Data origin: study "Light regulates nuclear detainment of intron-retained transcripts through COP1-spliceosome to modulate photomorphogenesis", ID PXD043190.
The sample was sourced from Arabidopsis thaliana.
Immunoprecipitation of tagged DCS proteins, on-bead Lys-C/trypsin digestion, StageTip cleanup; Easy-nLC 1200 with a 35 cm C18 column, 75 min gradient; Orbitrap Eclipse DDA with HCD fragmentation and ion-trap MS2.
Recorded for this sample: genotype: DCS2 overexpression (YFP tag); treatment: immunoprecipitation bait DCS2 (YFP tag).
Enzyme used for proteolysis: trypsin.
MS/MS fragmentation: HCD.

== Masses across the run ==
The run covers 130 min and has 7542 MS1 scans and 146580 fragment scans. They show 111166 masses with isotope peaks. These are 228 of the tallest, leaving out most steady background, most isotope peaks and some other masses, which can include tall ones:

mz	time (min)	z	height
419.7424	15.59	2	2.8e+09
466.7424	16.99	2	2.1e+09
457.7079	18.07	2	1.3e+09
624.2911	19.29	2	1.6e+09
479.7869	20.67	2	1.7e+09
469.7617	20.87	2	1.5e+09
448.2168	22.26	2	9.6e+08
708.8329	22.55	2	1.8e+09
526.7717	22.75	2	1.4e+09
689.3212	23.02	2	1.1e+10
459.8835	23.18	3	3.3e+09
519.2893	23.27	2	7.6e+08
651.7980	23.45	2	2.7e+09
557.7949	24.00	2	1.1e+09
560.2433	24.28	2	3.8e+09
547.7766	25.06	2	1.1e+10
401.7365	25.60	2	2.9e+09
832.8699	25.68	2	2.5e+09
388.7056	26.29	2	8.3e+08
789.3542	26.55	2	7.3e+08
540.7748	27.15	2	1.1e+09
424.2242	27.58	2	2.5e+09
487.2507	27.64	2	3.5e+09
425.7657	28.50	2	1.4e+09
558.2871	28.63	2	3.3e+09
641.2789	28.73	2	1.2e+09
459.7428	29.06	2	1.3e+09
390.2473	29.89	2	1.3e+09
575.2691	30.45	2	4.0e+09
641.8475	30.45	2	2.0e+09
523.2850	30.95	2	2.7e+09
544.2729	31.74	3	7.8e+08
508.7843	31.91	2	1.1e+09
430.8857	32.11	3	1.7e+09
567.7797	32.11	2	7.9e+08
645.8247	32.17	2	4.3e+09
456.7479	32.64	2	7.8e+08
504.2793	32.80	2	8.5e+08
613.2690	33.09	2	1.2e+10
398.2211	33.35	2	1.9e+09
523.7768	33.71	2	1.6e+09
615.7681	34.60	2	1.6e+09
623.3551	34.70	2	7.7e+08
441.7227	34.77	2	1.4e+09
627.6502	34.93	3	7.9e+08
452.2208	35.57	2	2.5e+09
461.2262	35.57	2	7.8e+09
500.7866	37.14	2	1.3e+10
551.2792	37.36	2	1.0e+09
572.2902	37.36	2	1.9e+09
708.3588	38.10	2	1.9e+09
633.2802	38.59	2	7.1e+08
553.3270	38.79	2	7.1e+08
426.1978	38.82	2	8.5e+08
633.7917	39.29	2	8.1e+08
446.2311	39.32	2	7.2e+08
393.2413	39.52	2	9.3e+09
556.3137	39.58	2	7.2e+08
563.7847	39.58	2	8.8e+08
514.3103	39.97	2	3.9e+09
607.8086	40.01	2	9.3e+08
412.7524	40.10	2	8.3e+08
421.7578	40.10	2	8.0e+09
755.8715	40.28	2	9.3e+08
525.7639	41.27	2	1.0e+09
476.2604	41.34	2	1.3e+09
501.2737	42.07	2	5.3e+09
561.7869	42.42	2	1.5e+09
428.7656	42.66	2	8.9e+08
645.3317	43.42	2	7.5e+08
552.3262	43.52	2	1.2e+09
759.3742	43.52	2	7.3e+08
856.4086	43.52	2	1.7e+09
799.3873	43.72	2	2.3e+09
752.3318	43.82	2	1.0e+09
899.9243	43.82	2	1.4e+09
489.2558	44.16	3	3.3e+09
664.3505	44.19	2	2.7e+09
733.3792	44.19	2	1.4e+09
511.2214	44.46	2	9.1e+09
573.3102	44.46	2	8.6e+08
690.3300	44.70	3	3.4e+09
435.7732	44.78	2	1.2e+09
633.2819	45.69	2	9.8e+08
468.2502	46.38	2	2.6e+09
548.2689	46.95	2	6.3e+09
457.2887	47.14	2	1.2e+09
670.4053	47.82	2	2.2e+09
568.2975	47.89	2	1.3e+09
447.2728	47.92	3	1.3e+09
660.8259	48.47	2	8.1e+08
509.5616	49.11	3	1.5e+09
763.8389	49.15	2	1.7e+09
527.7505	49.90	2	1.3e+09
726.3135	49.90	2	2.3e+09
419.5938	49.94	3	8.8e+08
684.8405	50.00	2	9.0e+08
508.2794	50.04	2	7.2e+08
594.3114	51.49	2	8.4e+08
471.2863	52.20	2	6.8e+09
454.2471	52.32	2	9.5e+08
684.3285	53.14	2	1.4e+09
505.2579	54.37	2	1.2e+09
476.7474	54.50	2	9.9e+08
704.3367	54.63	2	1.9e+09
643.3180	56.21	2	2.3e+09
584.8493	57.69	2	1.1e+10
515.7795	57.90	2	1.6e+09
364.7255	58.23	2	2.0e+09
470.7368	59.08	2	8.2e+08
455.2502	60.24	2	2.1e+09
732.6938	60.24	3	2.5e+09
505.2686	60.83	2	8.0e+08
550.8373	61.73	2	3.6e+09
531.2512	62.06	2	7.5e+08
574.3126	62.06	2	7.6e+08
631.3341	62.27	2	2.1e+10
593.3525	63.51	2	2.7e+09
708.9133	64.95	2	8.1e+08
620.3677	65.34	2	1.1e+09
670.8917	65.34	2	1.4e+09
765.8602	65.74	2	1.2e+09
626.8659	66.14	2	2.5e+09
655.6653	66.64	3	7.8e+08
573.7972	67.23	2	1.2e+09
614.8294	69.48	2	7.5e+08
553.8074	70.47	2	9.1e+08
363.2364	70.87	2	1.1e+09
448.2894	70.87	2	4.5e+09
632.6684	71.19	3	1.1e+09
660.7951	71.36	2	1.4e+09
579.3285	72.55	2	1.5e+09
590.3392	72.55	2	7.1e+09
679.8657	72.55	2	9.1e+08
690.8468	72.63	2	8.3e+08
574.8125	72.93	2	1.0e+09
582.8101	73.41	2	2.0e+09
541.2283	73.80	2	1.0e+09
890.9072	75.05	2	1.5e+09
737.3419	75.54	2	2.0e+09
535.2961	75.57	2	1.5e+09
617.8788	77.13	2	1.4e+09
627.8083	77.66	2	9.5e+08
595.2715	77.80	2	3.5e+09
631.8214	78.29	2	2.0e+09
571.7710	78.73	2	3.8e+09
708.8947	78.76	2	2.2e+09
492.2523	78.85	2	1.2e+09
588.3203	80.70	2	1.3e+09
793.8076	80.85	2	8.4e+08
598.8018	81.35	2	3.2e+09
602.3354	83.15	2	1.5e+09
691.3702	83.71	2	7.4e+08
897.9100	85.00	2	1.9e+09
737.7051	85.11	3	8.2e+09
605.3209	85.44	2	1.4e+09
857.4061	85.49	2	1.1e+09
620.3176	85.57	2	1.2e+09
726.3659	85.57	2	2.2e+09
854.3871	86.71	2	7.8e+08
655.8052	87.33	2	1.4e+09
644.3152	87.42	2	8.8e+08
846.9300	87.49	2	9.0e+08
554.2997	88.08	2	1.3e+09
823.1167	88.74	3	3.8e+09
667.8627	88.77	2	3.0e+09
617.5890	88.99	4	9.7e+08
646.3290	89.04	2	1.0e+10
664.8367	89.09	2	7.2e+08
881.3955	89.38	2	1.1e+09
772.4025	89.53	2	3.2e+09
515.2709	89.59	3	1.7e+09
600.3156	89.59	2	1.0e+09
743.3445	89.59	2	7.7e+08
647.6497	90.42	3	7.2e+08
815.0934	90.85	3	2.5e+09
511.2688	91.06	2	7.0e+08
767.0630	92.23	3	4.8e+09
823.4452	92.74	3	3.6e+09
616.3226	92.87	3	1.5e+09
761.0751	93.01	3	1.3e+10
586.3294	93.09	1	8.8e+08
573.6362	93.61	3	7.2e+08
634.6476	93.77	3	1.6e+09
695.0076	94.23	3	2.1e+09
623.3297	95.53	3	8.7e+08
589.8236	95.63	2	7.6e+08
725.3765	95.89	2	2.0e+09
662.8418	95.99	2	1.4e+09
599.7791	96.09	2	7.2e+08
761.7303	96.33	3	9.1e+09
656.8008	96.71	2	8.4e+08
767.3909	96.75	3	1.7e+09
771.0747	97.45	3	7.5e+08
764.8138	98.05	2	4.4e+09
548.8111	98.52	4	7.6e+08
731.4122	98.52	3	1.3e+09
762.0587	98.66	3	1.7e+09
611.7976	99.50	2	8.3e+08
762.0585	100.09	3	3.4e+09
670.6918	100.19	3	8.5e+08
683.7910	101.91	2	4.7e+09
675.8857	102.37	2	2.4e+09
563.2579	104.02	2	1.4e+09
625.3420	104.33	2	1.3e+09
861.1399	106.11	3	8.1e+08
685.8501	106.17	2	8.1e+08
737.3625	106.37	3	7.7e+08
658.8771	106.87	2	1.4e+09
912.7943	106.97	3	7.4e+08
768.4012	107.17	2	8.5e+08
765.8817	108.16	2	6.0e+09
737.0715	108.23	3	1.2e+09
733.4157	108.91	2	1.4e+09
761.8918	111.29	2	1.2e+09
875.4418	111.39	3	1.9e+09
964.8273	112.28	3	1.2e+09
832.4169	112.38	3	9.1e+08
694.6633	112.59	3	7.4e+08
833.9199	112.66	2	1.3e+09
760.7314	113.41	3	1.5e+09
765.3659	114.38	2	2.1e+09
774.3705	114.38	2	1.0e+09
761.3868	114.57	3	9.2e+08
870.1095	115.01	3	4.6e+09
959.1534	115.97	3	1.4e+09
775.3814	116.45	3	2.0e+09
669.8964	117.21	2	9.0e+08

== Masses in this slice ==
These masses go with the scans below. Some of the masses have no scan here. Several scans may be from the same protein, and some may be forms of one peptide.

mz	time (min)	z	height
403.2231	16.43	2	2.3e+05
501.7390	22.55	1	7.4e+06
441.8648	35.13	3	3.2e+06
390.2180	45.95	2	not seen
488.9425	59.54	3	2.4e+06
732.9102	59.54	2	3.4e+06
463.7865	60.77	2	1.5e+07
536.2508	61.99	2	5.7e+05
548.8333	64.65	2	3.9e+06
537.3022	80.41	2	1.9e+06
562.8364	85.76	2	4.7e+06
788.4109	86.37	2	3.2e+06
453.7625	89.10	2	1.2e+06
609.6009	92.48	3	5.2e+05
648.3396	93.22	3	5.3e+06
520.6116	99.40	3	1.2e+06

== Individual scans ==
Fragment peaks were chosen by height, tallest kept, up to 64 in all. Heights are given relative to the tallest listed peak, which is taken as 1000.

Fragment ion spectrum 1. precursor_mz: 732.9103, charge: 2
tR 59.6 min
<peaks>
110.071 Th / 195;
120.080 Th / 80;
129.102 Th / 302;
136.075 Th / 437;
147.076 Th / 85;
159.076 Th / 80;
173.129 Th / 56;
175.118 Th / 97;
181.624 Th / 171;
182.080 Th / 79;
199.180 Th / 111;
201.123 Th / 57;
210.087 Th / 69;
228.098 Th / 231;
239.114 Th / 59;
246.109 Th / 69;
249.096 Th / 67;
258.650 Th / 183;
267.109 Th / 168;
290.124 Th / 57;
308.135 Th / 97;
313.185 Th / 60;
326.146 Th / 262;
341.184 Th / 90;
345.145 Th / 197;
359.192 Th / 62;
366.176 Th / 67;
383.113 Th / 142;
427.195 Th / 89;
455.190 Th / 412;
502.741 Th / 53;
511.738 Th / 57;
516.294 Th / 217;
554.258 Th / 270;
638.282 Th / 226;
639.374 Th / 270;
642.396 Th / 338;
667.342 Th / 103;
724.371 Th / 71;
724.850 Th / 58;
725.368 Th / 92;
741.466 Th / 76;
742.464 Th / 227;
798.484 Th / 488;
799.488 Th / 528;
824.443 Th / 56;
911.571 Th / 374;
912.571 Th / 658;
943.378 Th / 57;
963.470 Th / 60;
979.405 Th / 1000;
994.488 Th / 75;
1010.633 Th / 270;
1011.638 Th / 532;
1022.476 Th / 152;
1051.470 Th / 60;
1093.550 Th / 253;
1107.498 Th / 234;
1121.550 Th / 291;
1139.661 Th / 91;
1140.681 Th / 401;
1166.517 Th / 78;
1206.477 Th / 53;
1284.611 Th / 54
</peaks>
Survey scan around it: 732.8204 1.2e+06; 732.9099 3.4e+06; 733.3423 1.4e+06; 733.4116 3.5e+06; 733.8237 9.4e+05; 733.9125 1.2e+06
Identified fragments:
- 175.118: y1 +R
- 642.396: y6
- 741.466: y7 +V
- 798.484: y8 +G
- 911.571: y9 +L
- 1010.633: y10 +V
- 326.146: b3 +STH
- 455.190: b4 +E
- 554.258: b5 +V
- 667.342: b6 +L
- 724.371: b7 +G
- 308.135: b3-H2O
- 427.195: a4
- 366.176: int HEV
- 110.071: immonium H
ID: STHEVLGVPTVVAR (near certain, 99%)
Protein: At1g50450/F11F12_20 (At1g50450, Q94BZ0)

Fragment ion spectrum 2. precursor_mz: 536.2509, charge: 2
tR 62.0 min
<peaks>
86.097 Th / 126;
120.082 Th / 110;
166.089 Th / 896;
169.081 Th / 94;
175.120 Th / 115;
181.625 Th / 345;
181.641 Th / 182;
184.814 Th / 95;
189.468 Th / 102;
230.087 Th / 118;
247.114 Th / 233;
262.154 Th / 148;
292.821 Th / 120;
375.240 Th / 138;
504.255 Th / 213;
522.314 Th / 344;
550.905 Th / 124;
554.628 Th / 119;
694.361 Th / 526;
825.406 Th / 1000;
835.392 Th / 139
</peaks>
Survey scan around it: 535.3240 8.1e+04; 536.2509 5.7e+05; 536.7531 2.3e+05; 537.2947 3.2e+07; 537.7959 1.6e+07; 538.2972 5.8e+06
Identified fragments:
- 175.120: y1 +R
- 262.154: y2 +S
- 375.240: y3 +I
- 522.314: y4 +F
- 694.361: y6 +GD
- 825.406: y7 +M
- 247.114: b2 +VM[Oxidation]
- 86.097: immonium L/I
- 120.082: immonium F
ID: VM[Oxidation]MGDFISR (near certain, 99%)
Protein: UDP-glucosyl transferase 73B2 (UGT73B2, Q94C57)

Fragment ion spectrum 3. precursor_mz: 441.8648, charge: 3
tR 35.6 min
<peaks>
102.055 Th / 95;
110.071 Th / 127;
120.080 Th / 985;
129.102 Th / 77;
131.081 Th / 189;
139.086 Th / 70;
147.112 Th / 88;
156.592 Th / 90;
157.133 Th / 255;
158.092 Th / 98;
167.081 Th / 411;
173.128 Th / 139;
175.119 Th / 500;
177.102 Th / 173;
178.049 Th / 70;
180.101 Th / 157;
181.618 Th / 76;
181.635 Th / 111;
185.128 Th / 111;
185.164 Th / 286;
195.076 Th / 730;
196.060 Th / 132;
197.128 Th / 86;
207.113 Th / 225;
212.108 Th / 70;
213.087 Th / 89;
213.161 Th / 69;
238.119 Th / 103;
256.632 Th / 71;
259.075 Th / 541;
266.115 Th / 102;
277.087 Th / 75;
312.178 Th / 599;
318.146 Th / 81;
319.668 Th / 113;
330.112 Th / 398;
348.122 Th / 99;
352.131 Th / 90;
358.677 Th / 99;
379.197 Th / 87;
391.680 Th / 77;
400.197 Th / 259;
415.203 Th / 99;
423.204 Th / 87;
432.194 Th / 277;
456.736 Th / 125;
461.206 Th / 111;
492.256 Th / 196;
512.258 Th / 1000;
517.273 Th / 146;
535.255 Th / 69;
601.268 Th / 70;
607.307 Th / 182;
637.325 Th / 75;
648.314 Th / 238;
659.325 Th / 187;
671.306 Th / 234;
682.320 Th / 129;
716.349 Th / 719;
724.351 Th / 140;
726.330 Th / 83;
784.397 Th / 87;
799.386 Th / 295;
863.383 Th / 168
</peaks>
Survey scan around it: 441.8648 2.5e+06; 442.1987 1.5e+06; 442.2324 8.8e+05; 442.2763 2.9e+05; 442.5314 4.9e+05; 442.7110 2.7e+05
Identified fragments: -
ID: unknown

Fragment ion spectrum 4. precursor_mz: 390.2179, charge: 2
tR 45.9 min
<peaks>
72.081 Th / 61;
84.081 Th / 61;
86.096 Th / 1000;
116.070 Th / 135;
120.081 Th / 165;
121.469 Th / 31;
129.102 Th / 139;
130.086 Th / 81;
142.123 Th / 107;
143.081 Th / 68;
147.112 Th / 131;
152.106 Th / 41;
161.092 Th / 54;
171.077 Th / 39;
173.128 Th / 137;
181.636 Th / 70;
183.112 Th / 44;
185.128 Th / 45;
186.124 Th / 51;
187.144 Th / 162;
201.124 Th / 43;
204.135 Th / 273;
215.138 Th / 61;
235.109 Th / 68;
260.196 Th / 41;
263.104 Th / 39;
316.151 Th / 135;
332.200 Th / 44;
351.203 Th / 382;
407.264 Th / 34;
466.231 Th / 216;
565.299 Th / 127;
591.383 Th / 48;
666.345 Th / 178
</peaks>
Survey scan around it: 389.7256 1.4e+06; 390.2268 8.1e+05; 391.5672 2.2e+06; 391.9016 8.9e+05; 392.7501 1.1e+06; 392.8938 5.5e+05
Identified fragments:
- 147.112: y1 +K
- 204.135: y2 +G
- 351.203: y3 +F
- 466.231: y4 +D
- 565.299: y5 +V
- 666.345: y6 +T
- 215.138: b2 +IT
- 129.102: y1-H2O
- 130.086: y1-NH3
- 186.124: y2-H2O
- 187.144: a2
- 173.128: int TV-CO
- 183.112: int TV-H2O
- 201.124: int TV
- 235.109: int DF-CO
- 263.104: int DF
- 316.151: int TVD
- 72.081: immonium V
- 84.081: immonium K-NH3
- 86.096: immonium L/I
- 120.081: immonium F
ID: ITVDFGK (near certain, 99%)
Protein: At1g50450/F11F12_20 (At1g50450, Q94BZ0)

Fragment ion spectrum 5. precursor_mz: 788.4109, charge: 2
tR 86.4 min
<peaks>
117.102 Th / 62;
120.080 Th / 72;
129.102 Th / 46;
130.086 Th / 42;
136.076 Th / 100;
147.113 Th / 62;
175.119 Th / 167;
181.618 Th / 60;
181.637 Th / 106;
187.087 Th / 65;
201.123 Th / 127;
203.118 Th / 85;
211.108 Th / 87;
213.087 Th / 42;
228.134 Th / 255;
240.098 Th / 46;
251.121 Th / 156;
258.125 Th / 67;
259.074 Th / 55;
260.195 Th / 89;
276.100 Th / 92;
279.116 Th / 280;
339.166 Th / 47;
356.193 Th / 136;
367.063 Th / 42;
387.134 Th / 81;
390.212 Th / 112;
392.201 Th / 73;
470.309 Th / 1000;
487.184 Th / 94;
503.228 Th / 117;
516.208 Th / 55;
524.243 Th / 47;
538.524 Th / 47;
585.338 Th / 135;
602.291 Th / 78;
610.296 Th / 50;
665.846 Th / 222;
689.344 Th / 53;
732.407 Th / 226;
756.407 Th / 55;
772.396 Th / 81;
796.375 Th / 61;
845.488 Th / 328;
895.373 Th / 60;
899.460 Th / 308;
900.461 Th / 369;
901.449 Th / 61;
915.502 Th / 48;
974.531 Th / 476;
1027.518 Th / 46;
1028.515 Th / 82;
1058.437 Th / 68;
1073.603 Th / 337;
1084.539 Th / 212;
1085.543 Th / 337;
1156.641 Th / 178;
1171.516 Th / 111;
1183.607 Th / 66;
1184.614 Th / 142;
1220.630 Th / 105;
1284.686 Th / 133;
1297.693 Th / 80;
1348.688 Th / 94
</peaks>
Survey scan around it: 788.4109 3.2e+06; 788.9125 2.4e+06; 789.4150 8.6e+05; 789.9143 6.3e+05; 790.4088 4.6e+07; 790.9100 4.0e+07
Identified fragments:
- 175.119: y1 +R
- 470.309: y4 +PVV
- 585.338: y5 +D
- 732.407: y6 +F
- 845.488: y7 +L
- 974.531: y8 +E
- 1073.603: y9 +V
- 1220.630: y10 +M[Oxidation]
- 1348.688: y11 +Q
- 228.134: b2 +VQ
- 356.193: b3 +Q
- 503.228: b4 +M[Oxidation]
- 602.291: b5 +V
- 1156.641: y10-CH4SO
- 665.846: y11-H2O 2+
- 211.108: b2-NH3
- 339.166: b3-NH3
- 213.087: int DP
- 276.100: int QM[Oxidation]
- 120.080: immonium F
ID: VQQM[Oxidation]VELFDPVVR (near certain, 99%)
Protein: At1g50450/F11F12_20 (At1g50450, Q94BZ0)

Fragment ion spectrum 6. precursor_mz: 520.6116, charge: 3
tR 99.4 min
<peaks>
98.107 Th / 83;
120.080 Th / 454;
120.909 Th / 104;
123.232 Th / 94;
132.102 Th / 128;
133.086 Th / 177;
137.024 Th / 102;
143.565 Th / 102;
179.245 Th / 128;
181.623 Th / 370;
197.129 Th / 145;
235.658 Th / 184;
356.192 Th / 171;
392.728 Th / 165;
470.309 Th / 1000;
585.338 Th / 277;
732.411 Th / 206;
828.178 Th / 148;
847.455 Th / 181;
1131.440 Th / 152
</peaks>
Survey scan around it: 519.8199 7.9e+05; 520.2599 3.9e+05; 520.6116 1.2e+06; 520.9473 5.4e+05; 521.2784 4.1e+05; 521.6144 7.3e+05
Relative to scan 5, this peptide measures about 15.99 Da lighter. The peaks in common include that scan's b3, y4, y5 and y6.
Identified fragments:
- 470.309: y4
- 235.658: y4 2+
- 585.338: y5 +D
- 732.411: y6 +F
- 356.192: b3 +VQQ
- 197.129: int PV
- 120.080: immonium F
ID: VQQMVELFDPVVR (very likely, 90%)
Protein: At1g50450/F11F12_20 (At1g50450, Q94BZ0)

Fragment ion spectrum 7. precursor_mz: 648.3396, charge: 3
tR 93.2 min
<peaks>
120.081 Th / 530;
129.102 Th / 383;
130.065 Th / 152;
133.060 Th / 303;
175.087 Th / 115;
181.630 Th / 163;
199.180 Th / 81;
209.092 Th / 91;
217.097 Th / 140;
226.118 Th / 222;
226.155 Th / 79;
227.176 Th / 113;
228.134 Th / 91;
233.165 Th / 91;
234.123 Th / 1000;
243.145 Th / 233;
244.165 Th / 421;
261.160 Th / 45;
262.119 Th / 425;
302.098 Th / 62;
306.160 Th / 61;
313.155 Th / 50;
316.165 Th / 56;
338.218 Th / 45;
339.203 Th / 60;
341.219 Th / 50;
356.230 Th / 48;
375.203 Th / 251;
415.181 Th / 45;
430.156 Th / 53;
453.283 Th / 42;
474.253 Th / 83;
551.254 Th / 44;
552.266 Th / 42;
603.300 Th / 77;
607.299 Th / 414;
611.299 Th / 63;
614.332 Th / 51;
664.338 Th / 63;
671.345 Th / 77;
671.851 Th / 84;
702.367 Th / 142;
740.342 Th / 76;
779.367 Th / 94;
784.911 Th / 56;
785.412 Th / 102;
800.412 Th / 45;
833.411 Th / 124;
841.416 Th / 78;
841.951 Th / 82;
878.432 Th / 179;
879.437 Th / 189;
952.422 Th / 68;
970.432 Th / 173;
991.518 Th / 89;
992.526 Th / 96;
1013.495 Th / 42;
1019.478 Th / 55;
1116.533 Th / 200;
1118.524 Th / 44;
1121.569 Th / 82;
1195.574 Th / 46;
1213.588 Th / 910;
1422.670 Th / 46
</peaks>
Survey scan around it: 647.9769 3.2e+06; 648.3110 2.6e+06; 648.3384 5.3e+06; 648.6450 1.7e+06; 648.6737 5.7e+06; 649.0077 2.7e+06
Identified fragments:
- 244.165: y2 +PK
- 474.253: y4 +TE
- 603.300: y5 +E
- 702.367: y6 +V
- 833.411: y7 +M
- 1019.478: y8 +W
- 1116.533: y9 +P
- 1213.588: y10 +P
- 607.299: y10 2+
- 671.345: y11 2+ +K
- 784.911: y13 2+ +LN
- 262.119: b2 +NF
- 375.203: b3 +I
- 129.102: y1-H2O
- 226.155: y2-H2O
- 1195.574: y10-H2O
- 841.416: b14-H2O 2+
- 234.123: a2
- 199.180: int IL-CO
- 227.176: int IL
- 228.134: int LN
- 233.165: int FI-CO
- 243.145: int NK
- 261.160: int FI
- 341.219: int ILN
- 356.230: int LNK
- 415.181: int PWM
- 453.283: int LNKP
- 611.299: int PPWMV
- 740.342: int PPWMVE
- 120.081: immonium F
- 671.851: y11 2+ isotope
- 785.412: y13 2+ isotope
ID: NFILNKPPWMVETEPK (near certain, 99%)
Protein: At1g50450/F11F12_20 (At1g50450, Q94BZ0)

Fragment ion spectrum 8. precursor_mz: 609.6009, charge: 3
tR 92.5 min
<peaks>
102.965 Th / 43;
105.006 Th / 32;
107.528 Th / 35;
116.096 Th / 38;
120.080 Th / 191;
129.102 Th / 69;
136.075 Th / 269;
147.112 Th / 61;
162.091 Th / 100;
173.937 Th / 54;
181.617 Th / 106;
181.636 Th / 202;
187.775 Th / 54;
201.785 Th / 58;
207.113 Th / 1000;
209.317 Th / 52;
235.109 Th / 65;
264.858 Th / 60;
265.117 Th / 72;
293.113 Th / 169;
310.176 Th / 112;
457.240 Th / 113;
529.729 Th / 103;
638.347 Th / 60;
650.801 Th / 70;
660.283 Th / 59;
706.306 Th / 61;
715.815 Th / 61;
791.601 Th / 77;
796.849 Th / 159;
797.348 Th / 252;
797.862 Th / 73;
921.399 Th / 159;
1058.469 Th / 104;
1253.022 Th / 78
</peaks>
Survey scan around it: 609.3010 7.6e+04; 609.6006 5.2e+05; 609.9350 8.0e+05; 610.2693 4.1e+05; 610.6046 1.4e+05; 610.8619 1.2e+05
Identified fragments:
- 147.112: y1 +K
- 310.176: y2 +Y
- 457.240: y3 +F
- 921.399: y7
- 1058.469: y8 +H
- 529.729: y8 2+
- 650.801: y10 2+ +LE
- 796.849: y12 2+ +YE
- 235.109: b2 +SF
- 129.102: y1-H2O
- 706.306: y11-H2O 2+
- 207.113: a2
- 265.117: int YE-CO
- 293.113: int YE
- 120.080: immonium F
- 136.075: immonium Y
- 797.348: y12 2+ isotope
ID: SFYELEHDYADFYK (near certain, 99%)
Protein: UDP-glucosyl transferase 73B2 (UGT73B2, Q94C57)

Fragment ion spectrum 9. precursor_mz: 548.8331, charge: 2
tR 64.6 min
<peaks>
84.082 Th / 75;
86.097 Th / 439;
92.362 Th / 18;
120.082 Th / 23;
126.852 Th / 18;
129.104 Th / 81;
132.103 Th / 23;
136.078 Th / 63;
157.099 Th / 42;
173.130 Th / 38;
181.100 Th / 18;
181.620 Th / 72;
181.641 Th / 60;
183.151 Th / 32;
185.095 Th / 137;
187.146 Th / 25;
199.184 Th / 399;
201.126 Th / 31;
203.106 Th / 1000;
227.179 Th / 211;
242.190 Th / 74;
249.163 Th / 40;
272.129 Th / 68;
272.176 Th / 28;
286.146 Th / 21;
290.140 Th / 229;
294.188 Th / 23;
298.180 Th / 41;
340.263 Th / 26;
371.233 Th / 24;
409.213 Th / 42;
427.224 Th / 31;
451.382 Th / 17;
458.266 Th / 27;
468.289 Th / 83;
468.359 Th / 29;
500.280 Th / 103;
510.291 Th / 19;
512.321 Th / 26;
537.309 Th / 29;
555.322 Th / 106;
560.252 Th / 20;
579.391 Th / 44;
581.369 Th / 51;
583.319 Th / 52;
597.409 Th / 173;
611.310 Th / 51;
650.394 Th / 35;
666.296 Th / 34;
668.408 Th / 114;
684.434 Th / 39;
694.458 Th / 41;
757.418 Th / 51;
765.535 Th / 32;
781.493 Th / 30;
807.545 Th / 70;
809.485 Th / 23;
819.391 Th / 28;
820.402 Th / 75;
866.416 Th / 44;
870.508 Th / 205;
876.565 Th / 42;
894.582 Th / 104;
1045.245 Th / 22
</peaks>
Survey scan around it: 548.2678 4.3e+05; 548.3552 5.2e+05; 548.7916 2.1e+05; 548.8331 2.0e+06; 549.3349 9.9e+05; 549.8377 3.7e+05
Identified fragments:
- 203.106: y2 +PS
- 290.140: y3 +S
- 500.280: y5 +PI
- 757.418: y7 +KE
- 870.508: y8 +L
- 227.179: b2 +LI
- 340.263: b3 +L
- 468.359: b4 +K
- 597.409: b5 +E
- 694.458: b6 +P
- 807.545: b7 +I
- 894.582: b8 +S
- 185.095: y2-H2O
- 272.129: y3-H2O
- 611.310: y6-H2O
- 579.391: b5-H2O
- 876.565: b8-H2O
- 199.184: a2
- 173.130: int IS-CO
- 201.126: int IS
- 242.190: int LK
- 298.180: int PIS
- 371.233: int LKE
- 427.224: int EPIS
- 468.289: int LKEP
- 84.082: immonium K-NH3
- 86.097: immonium L/I
ID: LILKEPISPS (near certain, 99%)
Protein: NADH-ubiquinone oxidoreductase chain 1 (ND1, P92558)

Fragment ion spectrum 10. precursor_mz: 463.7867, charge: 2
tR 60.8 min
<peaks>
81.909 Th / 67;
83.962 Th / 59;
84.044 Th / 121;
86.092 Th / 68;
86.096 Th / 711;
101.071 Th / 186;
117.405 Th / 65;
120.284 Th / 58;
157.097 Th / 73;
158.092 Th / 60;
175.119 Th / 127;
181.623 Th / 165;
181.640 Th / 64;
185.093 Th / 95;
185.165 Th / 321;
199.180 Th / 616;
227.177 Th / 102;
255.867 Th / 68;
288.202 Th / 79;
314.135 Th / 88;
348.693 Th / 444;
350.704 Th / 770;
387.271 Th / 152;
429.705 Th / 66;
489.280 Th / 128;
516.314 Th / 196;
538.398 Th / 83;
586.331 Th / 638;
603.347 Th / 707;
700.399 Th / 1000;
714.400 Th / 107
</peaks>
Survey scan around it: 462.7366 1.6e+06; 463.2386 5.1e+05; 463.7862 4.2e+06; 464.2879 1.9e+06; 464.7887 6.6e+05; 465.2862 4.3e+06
Identified fragments:
- 175.119: y1 +R
- 288.202: y2 +L
- 387.271: y3 +V
- 516.314: y4 +E
- 603.347: y5 +S
- 700.399: y6 +P
- 350.704: y6 2+
- 227.177: b2 +LL
- 158.092: y1-NH3
- 199.180: a2
- 157.097: int PS-CO
- 185.093: int PS
- 314.135: int PSE
- 84.044: immonium E-H2O
- 86.096: immonium L/I
ID: LLPSEVLR (near certain, 99%)
Protein: At1g50450/F11F12_20 (At1g50450, Q94BZ0)

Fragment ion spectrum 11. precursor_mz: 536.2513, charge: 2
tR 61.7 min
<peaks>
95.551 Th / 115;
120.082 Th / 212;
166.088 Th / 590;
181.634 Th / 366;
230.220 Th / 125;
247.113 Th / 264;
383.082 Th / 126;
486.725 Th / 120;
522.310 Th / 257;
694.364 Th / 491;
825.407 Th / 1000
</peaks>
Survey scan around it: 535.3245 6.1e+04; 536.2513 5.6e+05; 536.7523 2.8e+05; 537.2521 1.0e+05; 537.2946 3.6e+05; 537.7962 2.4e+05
The same precursor as scan 2 and at about the same time. The peaks in common include scan 2's b2, y4, y6 and y7.
Identified fragments:
- 522.310: y4
- 694.364: y6 +GD
- 825.407: y7 +M
- 486.725: y8 2+ +M[Oxidation]
- 247.113: b2 +VM[Oxidation]
- 120.082: immonium F
ID: VM[Oxidation]MGDFISR (near certain, 99%)
Protein: UDP-glucosyl transferase 73B2 (UGT73B2, Q94C57)

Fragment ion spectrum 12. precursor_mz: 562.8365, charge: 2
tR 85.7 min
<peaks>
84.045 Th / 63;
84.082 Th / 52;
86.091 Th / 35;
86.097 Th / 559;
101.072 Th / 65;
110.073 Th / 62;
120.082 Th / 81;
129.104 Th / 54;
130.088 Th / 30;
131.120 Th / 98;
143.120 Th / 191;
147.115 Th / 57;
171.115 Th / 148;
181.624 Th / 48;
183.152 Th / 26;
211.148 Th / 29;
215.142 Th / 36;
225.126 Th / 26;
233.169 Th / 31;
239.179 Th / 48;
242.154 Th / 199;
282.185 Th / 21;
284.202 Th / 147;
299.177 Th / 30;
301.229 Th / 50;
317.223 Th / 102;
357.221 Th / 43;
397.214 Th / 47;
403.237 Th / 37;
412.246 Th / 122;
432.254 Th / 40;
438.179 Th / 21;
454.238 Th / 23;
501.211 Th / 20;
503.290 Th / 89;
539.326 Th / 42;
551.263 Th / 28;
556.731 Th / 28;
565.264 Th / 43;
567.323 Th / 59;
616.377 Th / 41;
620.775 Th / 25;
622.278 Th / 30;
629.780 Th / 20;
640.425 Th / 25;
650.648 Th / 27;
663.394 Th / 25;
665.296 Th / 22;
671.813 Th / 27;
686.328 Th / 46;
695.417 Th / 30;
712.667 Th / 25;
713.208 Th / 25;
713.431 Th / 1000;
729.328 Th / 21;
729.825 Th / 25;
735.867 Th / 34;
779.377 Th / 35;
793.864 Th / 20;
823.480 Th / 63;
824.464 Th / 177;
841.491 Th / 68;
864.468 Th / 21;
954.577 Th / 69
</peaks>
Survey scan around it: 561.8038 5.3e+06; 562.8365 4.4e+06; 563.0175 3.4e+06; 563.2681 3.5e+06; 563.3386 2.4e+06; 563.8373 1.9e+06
Identified fragments:
- 147.115: y1 +K
- 317.223: y3 +GL
- 432.254: y4 +D
- 503.290: y5 +A
- 616.377: y6 +L
- 713.431: y7 +P
- 357.221: y7 2+
- 841.491: y8 +Q
- 954.577: y9 +L
- 171.115: b2 +GL
- 284.202: b3 +L
- 129.104: y1-H2O
- 130.088: y1-NH3
- 695.417: y7-H2O
- 823.480: y8-H2O
- 824.464: y8-NH3
- 412.246: y8-H2O 2+
- 143.120: a2
- 183.152: int PL-CO
- 211.148: int PL
- 242.154: int LQ
- 282.185: int PLA
- 397.214: int PLAD
- 454.238: int PLADG
- 567.323: int PLADGL
- 84.045: immonium Q-NH3
- 84.082: immonium K-NH3
- 86.097: immonium L/I
- 101.072: immonium Q
ID: GLLQPLADGLK (near certain, 99%)
Protein: NADH-ubiquinone oxidoreductase chain 1 (ND1, P92558)

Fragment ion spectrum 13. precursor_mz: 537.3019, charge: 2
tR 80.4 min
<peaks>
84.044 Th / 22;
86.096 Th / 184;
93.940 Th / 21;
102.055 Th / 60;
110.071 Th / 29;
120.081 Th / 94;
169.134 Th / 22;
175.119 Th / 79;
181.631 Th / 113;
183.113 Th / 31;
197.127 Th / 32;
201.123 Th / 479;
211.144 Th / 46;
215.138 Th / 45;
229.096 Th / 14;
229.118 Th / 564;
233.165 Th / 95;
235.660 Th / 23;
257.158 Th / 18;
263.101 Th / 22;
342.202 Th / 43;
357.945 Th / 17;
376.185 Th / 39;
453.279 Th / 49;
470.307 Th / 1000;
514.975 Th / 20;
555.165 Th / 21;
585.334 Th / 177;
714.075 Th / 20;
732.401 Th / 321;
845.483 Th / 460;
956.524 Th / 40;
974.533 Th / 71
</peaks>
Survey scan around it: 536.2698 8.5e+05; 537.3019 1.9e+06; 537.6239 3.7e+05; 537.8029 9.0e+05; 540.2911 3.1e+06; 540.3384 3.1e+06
Compared with scan 6, the neutral mass is about 486.22 Da lighter. The peaks in common include scan 6's y4, y4 2+, y5 and y6.
Identified fragments:
- 175.119: y1 +R
- 470.307: y4 +PVV
- 235.660: y4 2+
- 585.334: y5 +D
- 732.401: y6 +F
- 845.483: y7 +L
- 974.533: y8 +E
- 229.118: b2 +VE
- 342.202: b3 +L
- 257.158: y2-NH3
- 453.279: y4-NH3
- 956.524: y8-H2O
- 201.123: a2
- 169.134: int PV-CO
- 197.127: int PV
- 263.101: int FD
- 376.185: int LFD
- 84.044: immonium E-H2O
- 86.096: immonium L/I
- 102.055: immonium E
- 120.081: immonium F
ID: VELFDPVVR (near certain, 99%)
Protein: At1g50450/F11F12_20 (At1g50450, Q94BZ0)

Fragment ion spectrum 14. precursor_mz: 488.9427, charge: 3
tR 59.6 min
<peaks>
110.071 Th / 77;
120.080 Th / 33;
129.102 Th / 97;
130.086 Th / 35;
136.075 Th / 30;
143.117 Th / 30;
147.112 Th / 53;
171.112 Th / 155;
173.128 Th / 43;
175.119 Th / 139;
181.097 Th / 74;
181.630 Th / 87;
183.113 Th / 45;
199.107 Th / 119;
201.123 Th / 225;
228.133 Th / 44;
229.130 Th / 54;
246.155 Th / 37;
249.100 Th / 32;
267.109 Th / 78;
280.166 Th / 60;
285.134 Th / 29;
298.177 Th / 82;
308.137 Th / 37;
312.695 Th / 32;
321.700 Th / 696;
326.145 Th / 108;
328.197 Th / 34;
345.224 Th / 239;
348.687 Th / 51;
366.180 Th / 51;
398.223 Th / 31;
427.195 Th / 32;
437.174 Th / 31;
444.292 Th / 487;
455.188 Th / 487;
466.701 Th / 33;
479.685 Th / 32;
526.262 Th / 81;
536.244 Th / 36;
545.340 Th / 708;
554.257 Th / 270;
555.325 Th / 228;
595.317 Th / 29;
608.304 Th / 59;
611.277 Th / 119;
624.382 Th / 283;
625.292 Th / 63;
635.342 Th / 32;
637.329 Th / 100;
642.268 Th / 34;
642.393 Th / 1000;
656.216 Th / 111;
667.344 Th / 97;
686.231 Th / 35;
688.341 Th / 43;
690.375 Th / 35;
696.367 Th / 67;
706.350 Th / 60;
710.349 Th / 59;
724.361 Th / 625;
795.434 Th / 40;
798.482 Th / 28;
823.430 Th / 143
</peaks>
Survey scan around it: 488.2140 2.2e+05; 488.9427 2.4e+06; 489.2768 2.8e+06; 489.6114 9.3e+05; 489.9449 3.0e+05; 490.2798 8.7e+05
Same neutral mass as scan 1, at another charge and at about the same time. Shared peaks include scan 1's b3, b4, b5, b6, b7, y1, y6 and y8.
Identified fragments:
- 175.119: y1 +R
- 246.155: y2 +A
- 345.224: y3 +V
- 444.292: y4 +V
- 545.340: y5 +T
- 642.393: y6 +P
- 321.700: y6 2+
- 798.482: y8 +GV
- 326.145: b3 +STH
- 455.188: b4 +E
- 554.257: b5 +V
- 667.344: b6 +L
- 724.361: b7 +G
- 823.430: b8 +V
- 229.130: y2-NH3
- 328.197: y3-NH3
- 624.382: y6-H2O
- 312.695: y6-H2O 2+
- 308.137: b3-H2O
- 437.174: b4-H2O
- 536.244: b5-H2O
- 706.350: b7-H2O
- 427.195: a4
- 526.262: a5
- 696.367: a7
- 795.434: a8
- 143.117: int LG-CO
- 171.112: int LG
- 173.128: int TV-CO
- 181.097: int PT-H2O
- 183.113: int TV-H2O
- 199.107: int PT
- 201.123: int TV
- 249.100: int HE-H2O
- 267.109: int HE
- 280.166: int VPT-H2O
- 298.177: int VPT
- 366.180: int HEV
- 110.071: immonium H
ID: STHEVLGVPTVVAR (near certain, 99%)
Protein: At1g50450/F11F12_20 (At1g50450, Q94BZ0)

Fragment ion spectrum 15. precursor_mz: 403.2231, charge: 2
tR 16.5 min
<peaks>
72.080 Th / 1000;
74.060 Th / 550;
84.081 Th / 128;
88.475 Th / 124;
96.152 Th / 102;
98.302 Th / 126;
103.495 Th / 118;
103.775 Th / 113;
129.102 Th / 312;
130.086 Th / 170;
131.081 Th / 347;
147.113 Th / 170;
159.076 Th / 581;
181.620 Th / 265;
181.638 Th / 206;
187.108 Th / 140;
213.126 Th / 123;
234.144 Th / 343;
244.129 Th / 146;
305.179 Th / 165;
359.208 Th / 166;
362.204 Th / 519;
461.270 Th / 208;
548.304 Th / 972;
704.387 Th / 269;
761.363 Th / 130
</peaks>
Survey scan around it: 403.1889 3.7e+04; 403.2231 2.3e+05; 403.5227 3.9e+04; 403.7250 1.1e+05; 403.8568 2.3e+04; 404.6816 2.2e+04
Identified fragments:
- 147.113: y1 +K
- 234.144: y2 +S
- 305.179: y3 +A
- 362.204: y4 +G
- 461.270: y5 +V
- 548.304: y6 +S
- 704.387: y8 +GV
- 159.076: b2 +TG
- 129.102: y1-H2O
- 130.086: y1-NH3
- 74.060: a1
- 131.081: a2
- 187.108: int VS
- 244.129: int GVS
- 72.080: immonium V
- 84.081: immonium K-NH3
ID: TGVSVGASK (near certain, 99%)
Protein: UDP-glucosyl transferase 73B2 (UGT73B2, Q94C57)

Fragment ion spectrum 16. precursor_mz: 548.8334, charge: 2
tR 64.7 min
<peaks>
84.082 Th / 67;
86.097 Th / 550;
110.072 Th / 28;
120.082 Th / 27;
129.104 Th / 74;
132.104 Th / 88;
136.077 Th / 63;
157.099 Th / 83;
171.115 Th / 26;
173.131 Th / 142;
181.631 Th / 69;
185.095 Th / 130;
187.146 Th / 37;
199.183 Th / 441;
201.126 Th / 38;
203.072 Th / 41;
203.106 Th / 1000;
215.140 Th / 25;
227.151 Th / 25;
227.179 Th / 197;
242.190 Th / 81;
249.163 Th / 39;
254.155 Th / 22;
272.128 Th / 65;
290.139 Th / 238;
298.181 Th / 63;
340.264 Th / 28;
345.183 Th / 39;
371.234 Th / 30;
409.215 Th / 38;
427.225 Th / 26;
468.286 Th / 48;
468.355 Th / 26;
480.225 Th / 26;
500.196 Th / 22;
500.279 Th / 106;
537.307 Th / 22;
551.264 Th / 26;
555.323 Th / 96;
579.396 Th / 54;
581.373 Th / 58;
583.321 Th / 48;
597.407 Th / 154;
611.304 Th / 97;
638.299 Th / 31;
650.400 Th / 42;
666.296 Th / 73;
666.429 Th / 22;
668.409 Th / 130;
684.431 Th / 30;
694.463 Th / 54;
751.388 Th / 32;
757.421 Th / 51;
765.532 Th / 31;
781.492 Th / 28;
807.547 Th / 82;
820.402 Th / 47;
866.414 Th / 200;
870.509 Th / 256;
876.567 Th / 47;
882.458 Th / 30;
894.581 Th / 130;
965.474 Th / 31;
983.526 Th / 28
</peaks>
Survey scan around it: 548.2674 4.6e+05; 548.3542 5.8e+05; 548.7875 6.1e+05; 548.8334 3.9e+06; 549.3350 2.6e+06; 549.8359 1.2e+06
The same precursor as scan 9 and at about the same time. Recurring here: scan 9's b6, b7, b8, y2, y3, y5, y7 and y8.
Identified fragments:
- 203.106: y2 +PS
- 290.139: y3 +S
- 500.279: y5 +PI
- 757.421: y7 +KE
- 870.509: y8 +L
- 227.179: b2 +LI
- 340.264: b3 +L
- 597.407: b5 +KE
- 694.463: b6 +P
- 807.547: b7 +I
- 894.581: b8 +S
- 185.095: y2-H2O
- 272.128: y3-H2O
- 579.396: b5-H2O
- 876.567: b8-H2O
- 199.183: a2
- 173.131: int IS-CO
- 201.126: int IS
- 242.190: int LK
- 298.181: int PIS
- 371.234: int LKE
- 427.225: int EPIS
- 468.286: int LKEP
- 84.082: immonium K-NH3
- 86.097: immonium L/I
ID: LILKEPISPS (near certain, 99%)
Protein: NADH-ubiquinone oxidoreductase chain 1 (ND1, P92558)

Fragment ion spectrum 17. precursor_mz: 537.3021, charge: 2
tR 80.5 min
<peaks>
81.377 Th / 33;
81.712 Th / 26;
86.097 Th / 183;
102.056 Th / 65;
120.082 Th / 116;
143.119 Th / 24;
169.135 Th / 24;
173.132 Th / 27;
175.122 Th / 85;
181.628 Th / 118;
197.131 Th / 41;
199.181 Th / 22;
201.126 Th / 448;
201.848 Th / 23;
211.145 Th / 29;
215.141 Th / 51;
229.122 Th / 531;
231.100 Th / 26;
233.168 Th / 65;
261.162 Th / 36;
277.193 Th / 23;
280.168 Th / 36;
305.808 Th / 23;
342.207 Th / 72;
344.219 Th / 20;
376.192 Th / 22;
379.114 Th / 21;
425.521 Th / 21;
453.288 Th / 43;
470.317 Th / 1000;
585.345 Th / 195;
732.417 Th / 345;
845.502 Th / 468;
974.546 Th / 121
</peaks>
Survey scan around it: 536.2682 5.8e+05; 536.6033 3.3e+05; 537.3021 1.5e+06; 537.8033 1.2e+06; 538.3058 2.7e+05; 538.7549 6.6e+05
Same precursor as scan 13 and at about the same time. Recurring here: that scan's b2, b3, y1, y4, y5, y6, y7 and y8.
Identified fragments:
- 175.122: y1 +R
- 470.317: y4 +PVV
- 585.345: y5 +D
- 732.417: y6 +F
- 845.502: y7 +L
- 974.546: y8 +E
- 229.122: b2 +VE
- 342.207: b3 +L
- 453.288: y4-NH3
- 201.126: a2
- 169.135: int PV-CO
- 197.131: int PV
- 233.168: int LF-CO
- 261.162: int LF
- 376.192: int LFD
- 86.097: immonium L/I
- 102.056: immonium E
- 120.082: immonium F
ID: VELFDPVVR (near certain, 99%)
Protein: At1g50450/F11F12_20 (At1g50450, Q94BZ0)

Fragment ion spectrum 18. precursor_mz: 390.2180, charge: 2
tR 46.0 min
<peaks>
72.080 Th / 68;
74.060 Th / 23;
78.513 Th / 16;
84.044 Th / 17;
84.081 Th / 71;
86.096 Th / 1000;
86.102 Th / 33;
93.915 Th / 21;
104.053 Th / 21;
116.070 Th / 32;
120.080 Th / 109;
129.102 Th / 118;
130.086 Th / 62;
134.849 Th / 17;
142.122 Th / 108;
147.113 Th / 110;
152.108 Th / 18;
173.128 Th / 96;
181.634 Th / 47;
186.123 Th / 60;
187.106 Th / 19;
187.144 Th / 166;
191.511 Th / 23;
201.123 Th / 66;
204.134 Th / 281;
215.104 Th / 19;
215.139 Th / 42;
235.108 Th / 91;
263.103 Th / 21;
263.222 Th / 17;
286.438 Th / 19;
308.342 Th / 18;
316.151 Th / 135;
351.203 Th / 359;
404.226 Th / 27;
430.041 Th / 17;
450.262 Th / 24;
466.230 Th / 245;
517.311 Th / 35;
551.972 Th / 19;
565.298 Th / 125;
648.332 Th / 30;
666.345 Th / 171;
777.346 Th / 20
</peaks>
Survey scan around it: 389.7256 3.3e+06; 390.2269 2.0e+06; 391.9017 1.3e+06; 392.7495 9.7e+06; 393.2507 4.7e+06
The same precursor as scan 4 and at about the same time. Shared peaks include scan 4's b2, y1, y2, y3, y4, y5 and y6.
Identified fragments:
- 147.113: y1 +K
- 204.134: y2 +G
- 351.203: y3 +F
- 466.230: y4 +D
- 565.298: y5 +V
- 666.345: y6 +T
- 215.139: b2 +IT
- 129.102: y1-H2O
- 130.086: y1-NH3
- 186.123: y2-H2O
- 187.106: y2-NH3
- 648.332: y6-H2O
- 187.144: a2
- 173.128: int TV-CO
- 201.123: int TV
- 215.104: int VD
- 235.108: int DF-CO
- 263.103: int DF
- 316.151: int TVD
- 72.080: immonium V
- 74.060: immonium T
- 84.081: immonium K-NH3
- 86.096: immonium L/I
- 120.080: immonium F
ID: ITVDFGK (near certain, 99%)
Protein: At1g50450/F11F12_20 (At1g50450, Q94BZ0)

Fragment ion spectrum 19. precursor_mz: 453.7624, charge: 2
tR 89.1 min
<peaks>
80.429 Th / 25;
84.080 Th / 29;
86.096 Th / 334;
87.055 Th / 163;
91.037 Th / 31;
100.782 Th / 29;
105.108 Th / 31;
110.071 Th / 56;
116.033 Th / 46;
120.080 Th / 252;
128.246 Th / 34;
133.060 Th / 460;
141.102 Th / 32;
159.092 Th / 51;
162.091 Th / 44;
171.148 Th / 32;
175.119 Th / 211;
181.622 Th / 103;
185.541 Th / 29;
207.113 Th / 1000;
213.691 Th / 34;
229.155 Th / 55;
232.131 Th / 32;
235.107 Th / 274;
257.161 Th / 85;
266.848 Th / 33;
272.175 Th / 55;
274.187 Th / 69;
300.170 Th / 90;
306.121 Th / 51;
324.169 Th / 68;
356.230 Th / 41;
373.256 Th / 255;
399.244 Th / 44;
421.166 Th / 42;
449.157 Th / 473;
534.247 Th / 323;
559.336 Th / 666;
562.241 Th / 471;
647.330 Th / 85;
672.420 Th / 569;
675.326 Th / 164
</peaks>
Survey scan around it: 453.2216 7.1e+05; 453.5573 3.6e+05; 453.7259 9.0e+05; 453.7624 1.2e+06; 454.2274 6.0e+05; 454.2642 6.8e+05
Identified fragments:
- 175.119: y1 +R
- 274.187: y2 +V
- 373.256: y3 +V
- 559.336: y4 +W
- 672.420: y5 +I
- 235.107: b2 +SF
- 257.161: y2-NH3
- 356.230: y3-NH3
- 207.113: a2
- 272.175: int IW-CO
- 300.170: int IW
- 86.096: immonium L/I
- 120.080: immonium F
- 159.092: immonium W
ID: SFIWVVR (likely, 70%); alternatively SFLWVVR (long shot, 30%)
Leucine and isoleucine cannot be told apart here.
Protein: UDP-glucosyl transferase 73B2 (UGT73B2, Q94C57) (or a close relative)

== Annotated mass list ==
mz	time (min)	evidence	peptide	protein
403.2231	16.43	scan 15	TGVSVGASK	UGT73B2
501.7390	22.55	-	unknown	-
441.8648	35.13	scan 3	unknown	-
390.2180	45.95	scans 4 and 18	ITVDFGK	At1g50450/F11F12_20 (Q94BZ0)
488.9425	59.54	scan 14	STHEVLGVPTVVAR	At1g50450/F11F12_20 (Q94BZ0)
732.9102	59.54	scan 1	STHEVLGVPTVVAR	At1g50450/F11F12_20 (Q94BZ0)
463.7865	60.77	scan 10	LLPSEVLR	At1g50450/F11F12_20 (Q94BZ0)
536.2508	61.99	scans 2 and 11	VM[Oxidation]MGDFISR	UGT73B2
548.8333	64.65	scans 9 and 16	LILKEPISPS	ND1
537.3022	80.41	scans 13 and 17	VELFDPVVR	At1g50450/F11F12_20 (Q94BZ0)
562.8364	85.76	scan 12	GLLQPLADGLK	ND1
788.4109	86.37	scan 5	VQQM[Oxidation]VELFDPVVR	At1g50450/F11F12_20 (Q94BZ0)
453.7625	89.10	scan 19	SFIWVVR (I or L uncertain)	UGT73B2 (or a close relative)
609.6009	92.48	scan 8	SFYELEHDYADFYK	UGT73B2
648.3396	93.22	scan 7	NFILNKPPWMVETEPK	At1g50450/F11F12_20 (Q94BZ0)
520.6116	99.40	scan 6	VQQMVELFDPVVR	At1g50450/F11F12_20 (Q94BZ0)

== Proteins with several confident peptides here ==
- Scans 1, 4, 5, 6, 7, 10, 13, 14, 17 and 18: 6 peptides of At1g50450/F11F12_20 (At1g50450, Q94BZ0). These scans cover residues 243-249, 266-279, 297-304, 309-321 and 405-420 of its 428 residues.
- Scans 2, 8, 11, 15 and 19: 4 peptides of UDP-glucosyl transferase 73B2 (UGT73B2, Q94C57). These scans cover residues 229-242, 320-326, 410-418 and 422-430 of its 483 residues. 1 of the peptides could also come from a close relative.
- Scans 9, 12 and 16: 2 peptides of NADH-ubiquinone oxidoreductase chain 1 (ND1, P92558). These scans cover residues 47-67 of its 325 residues.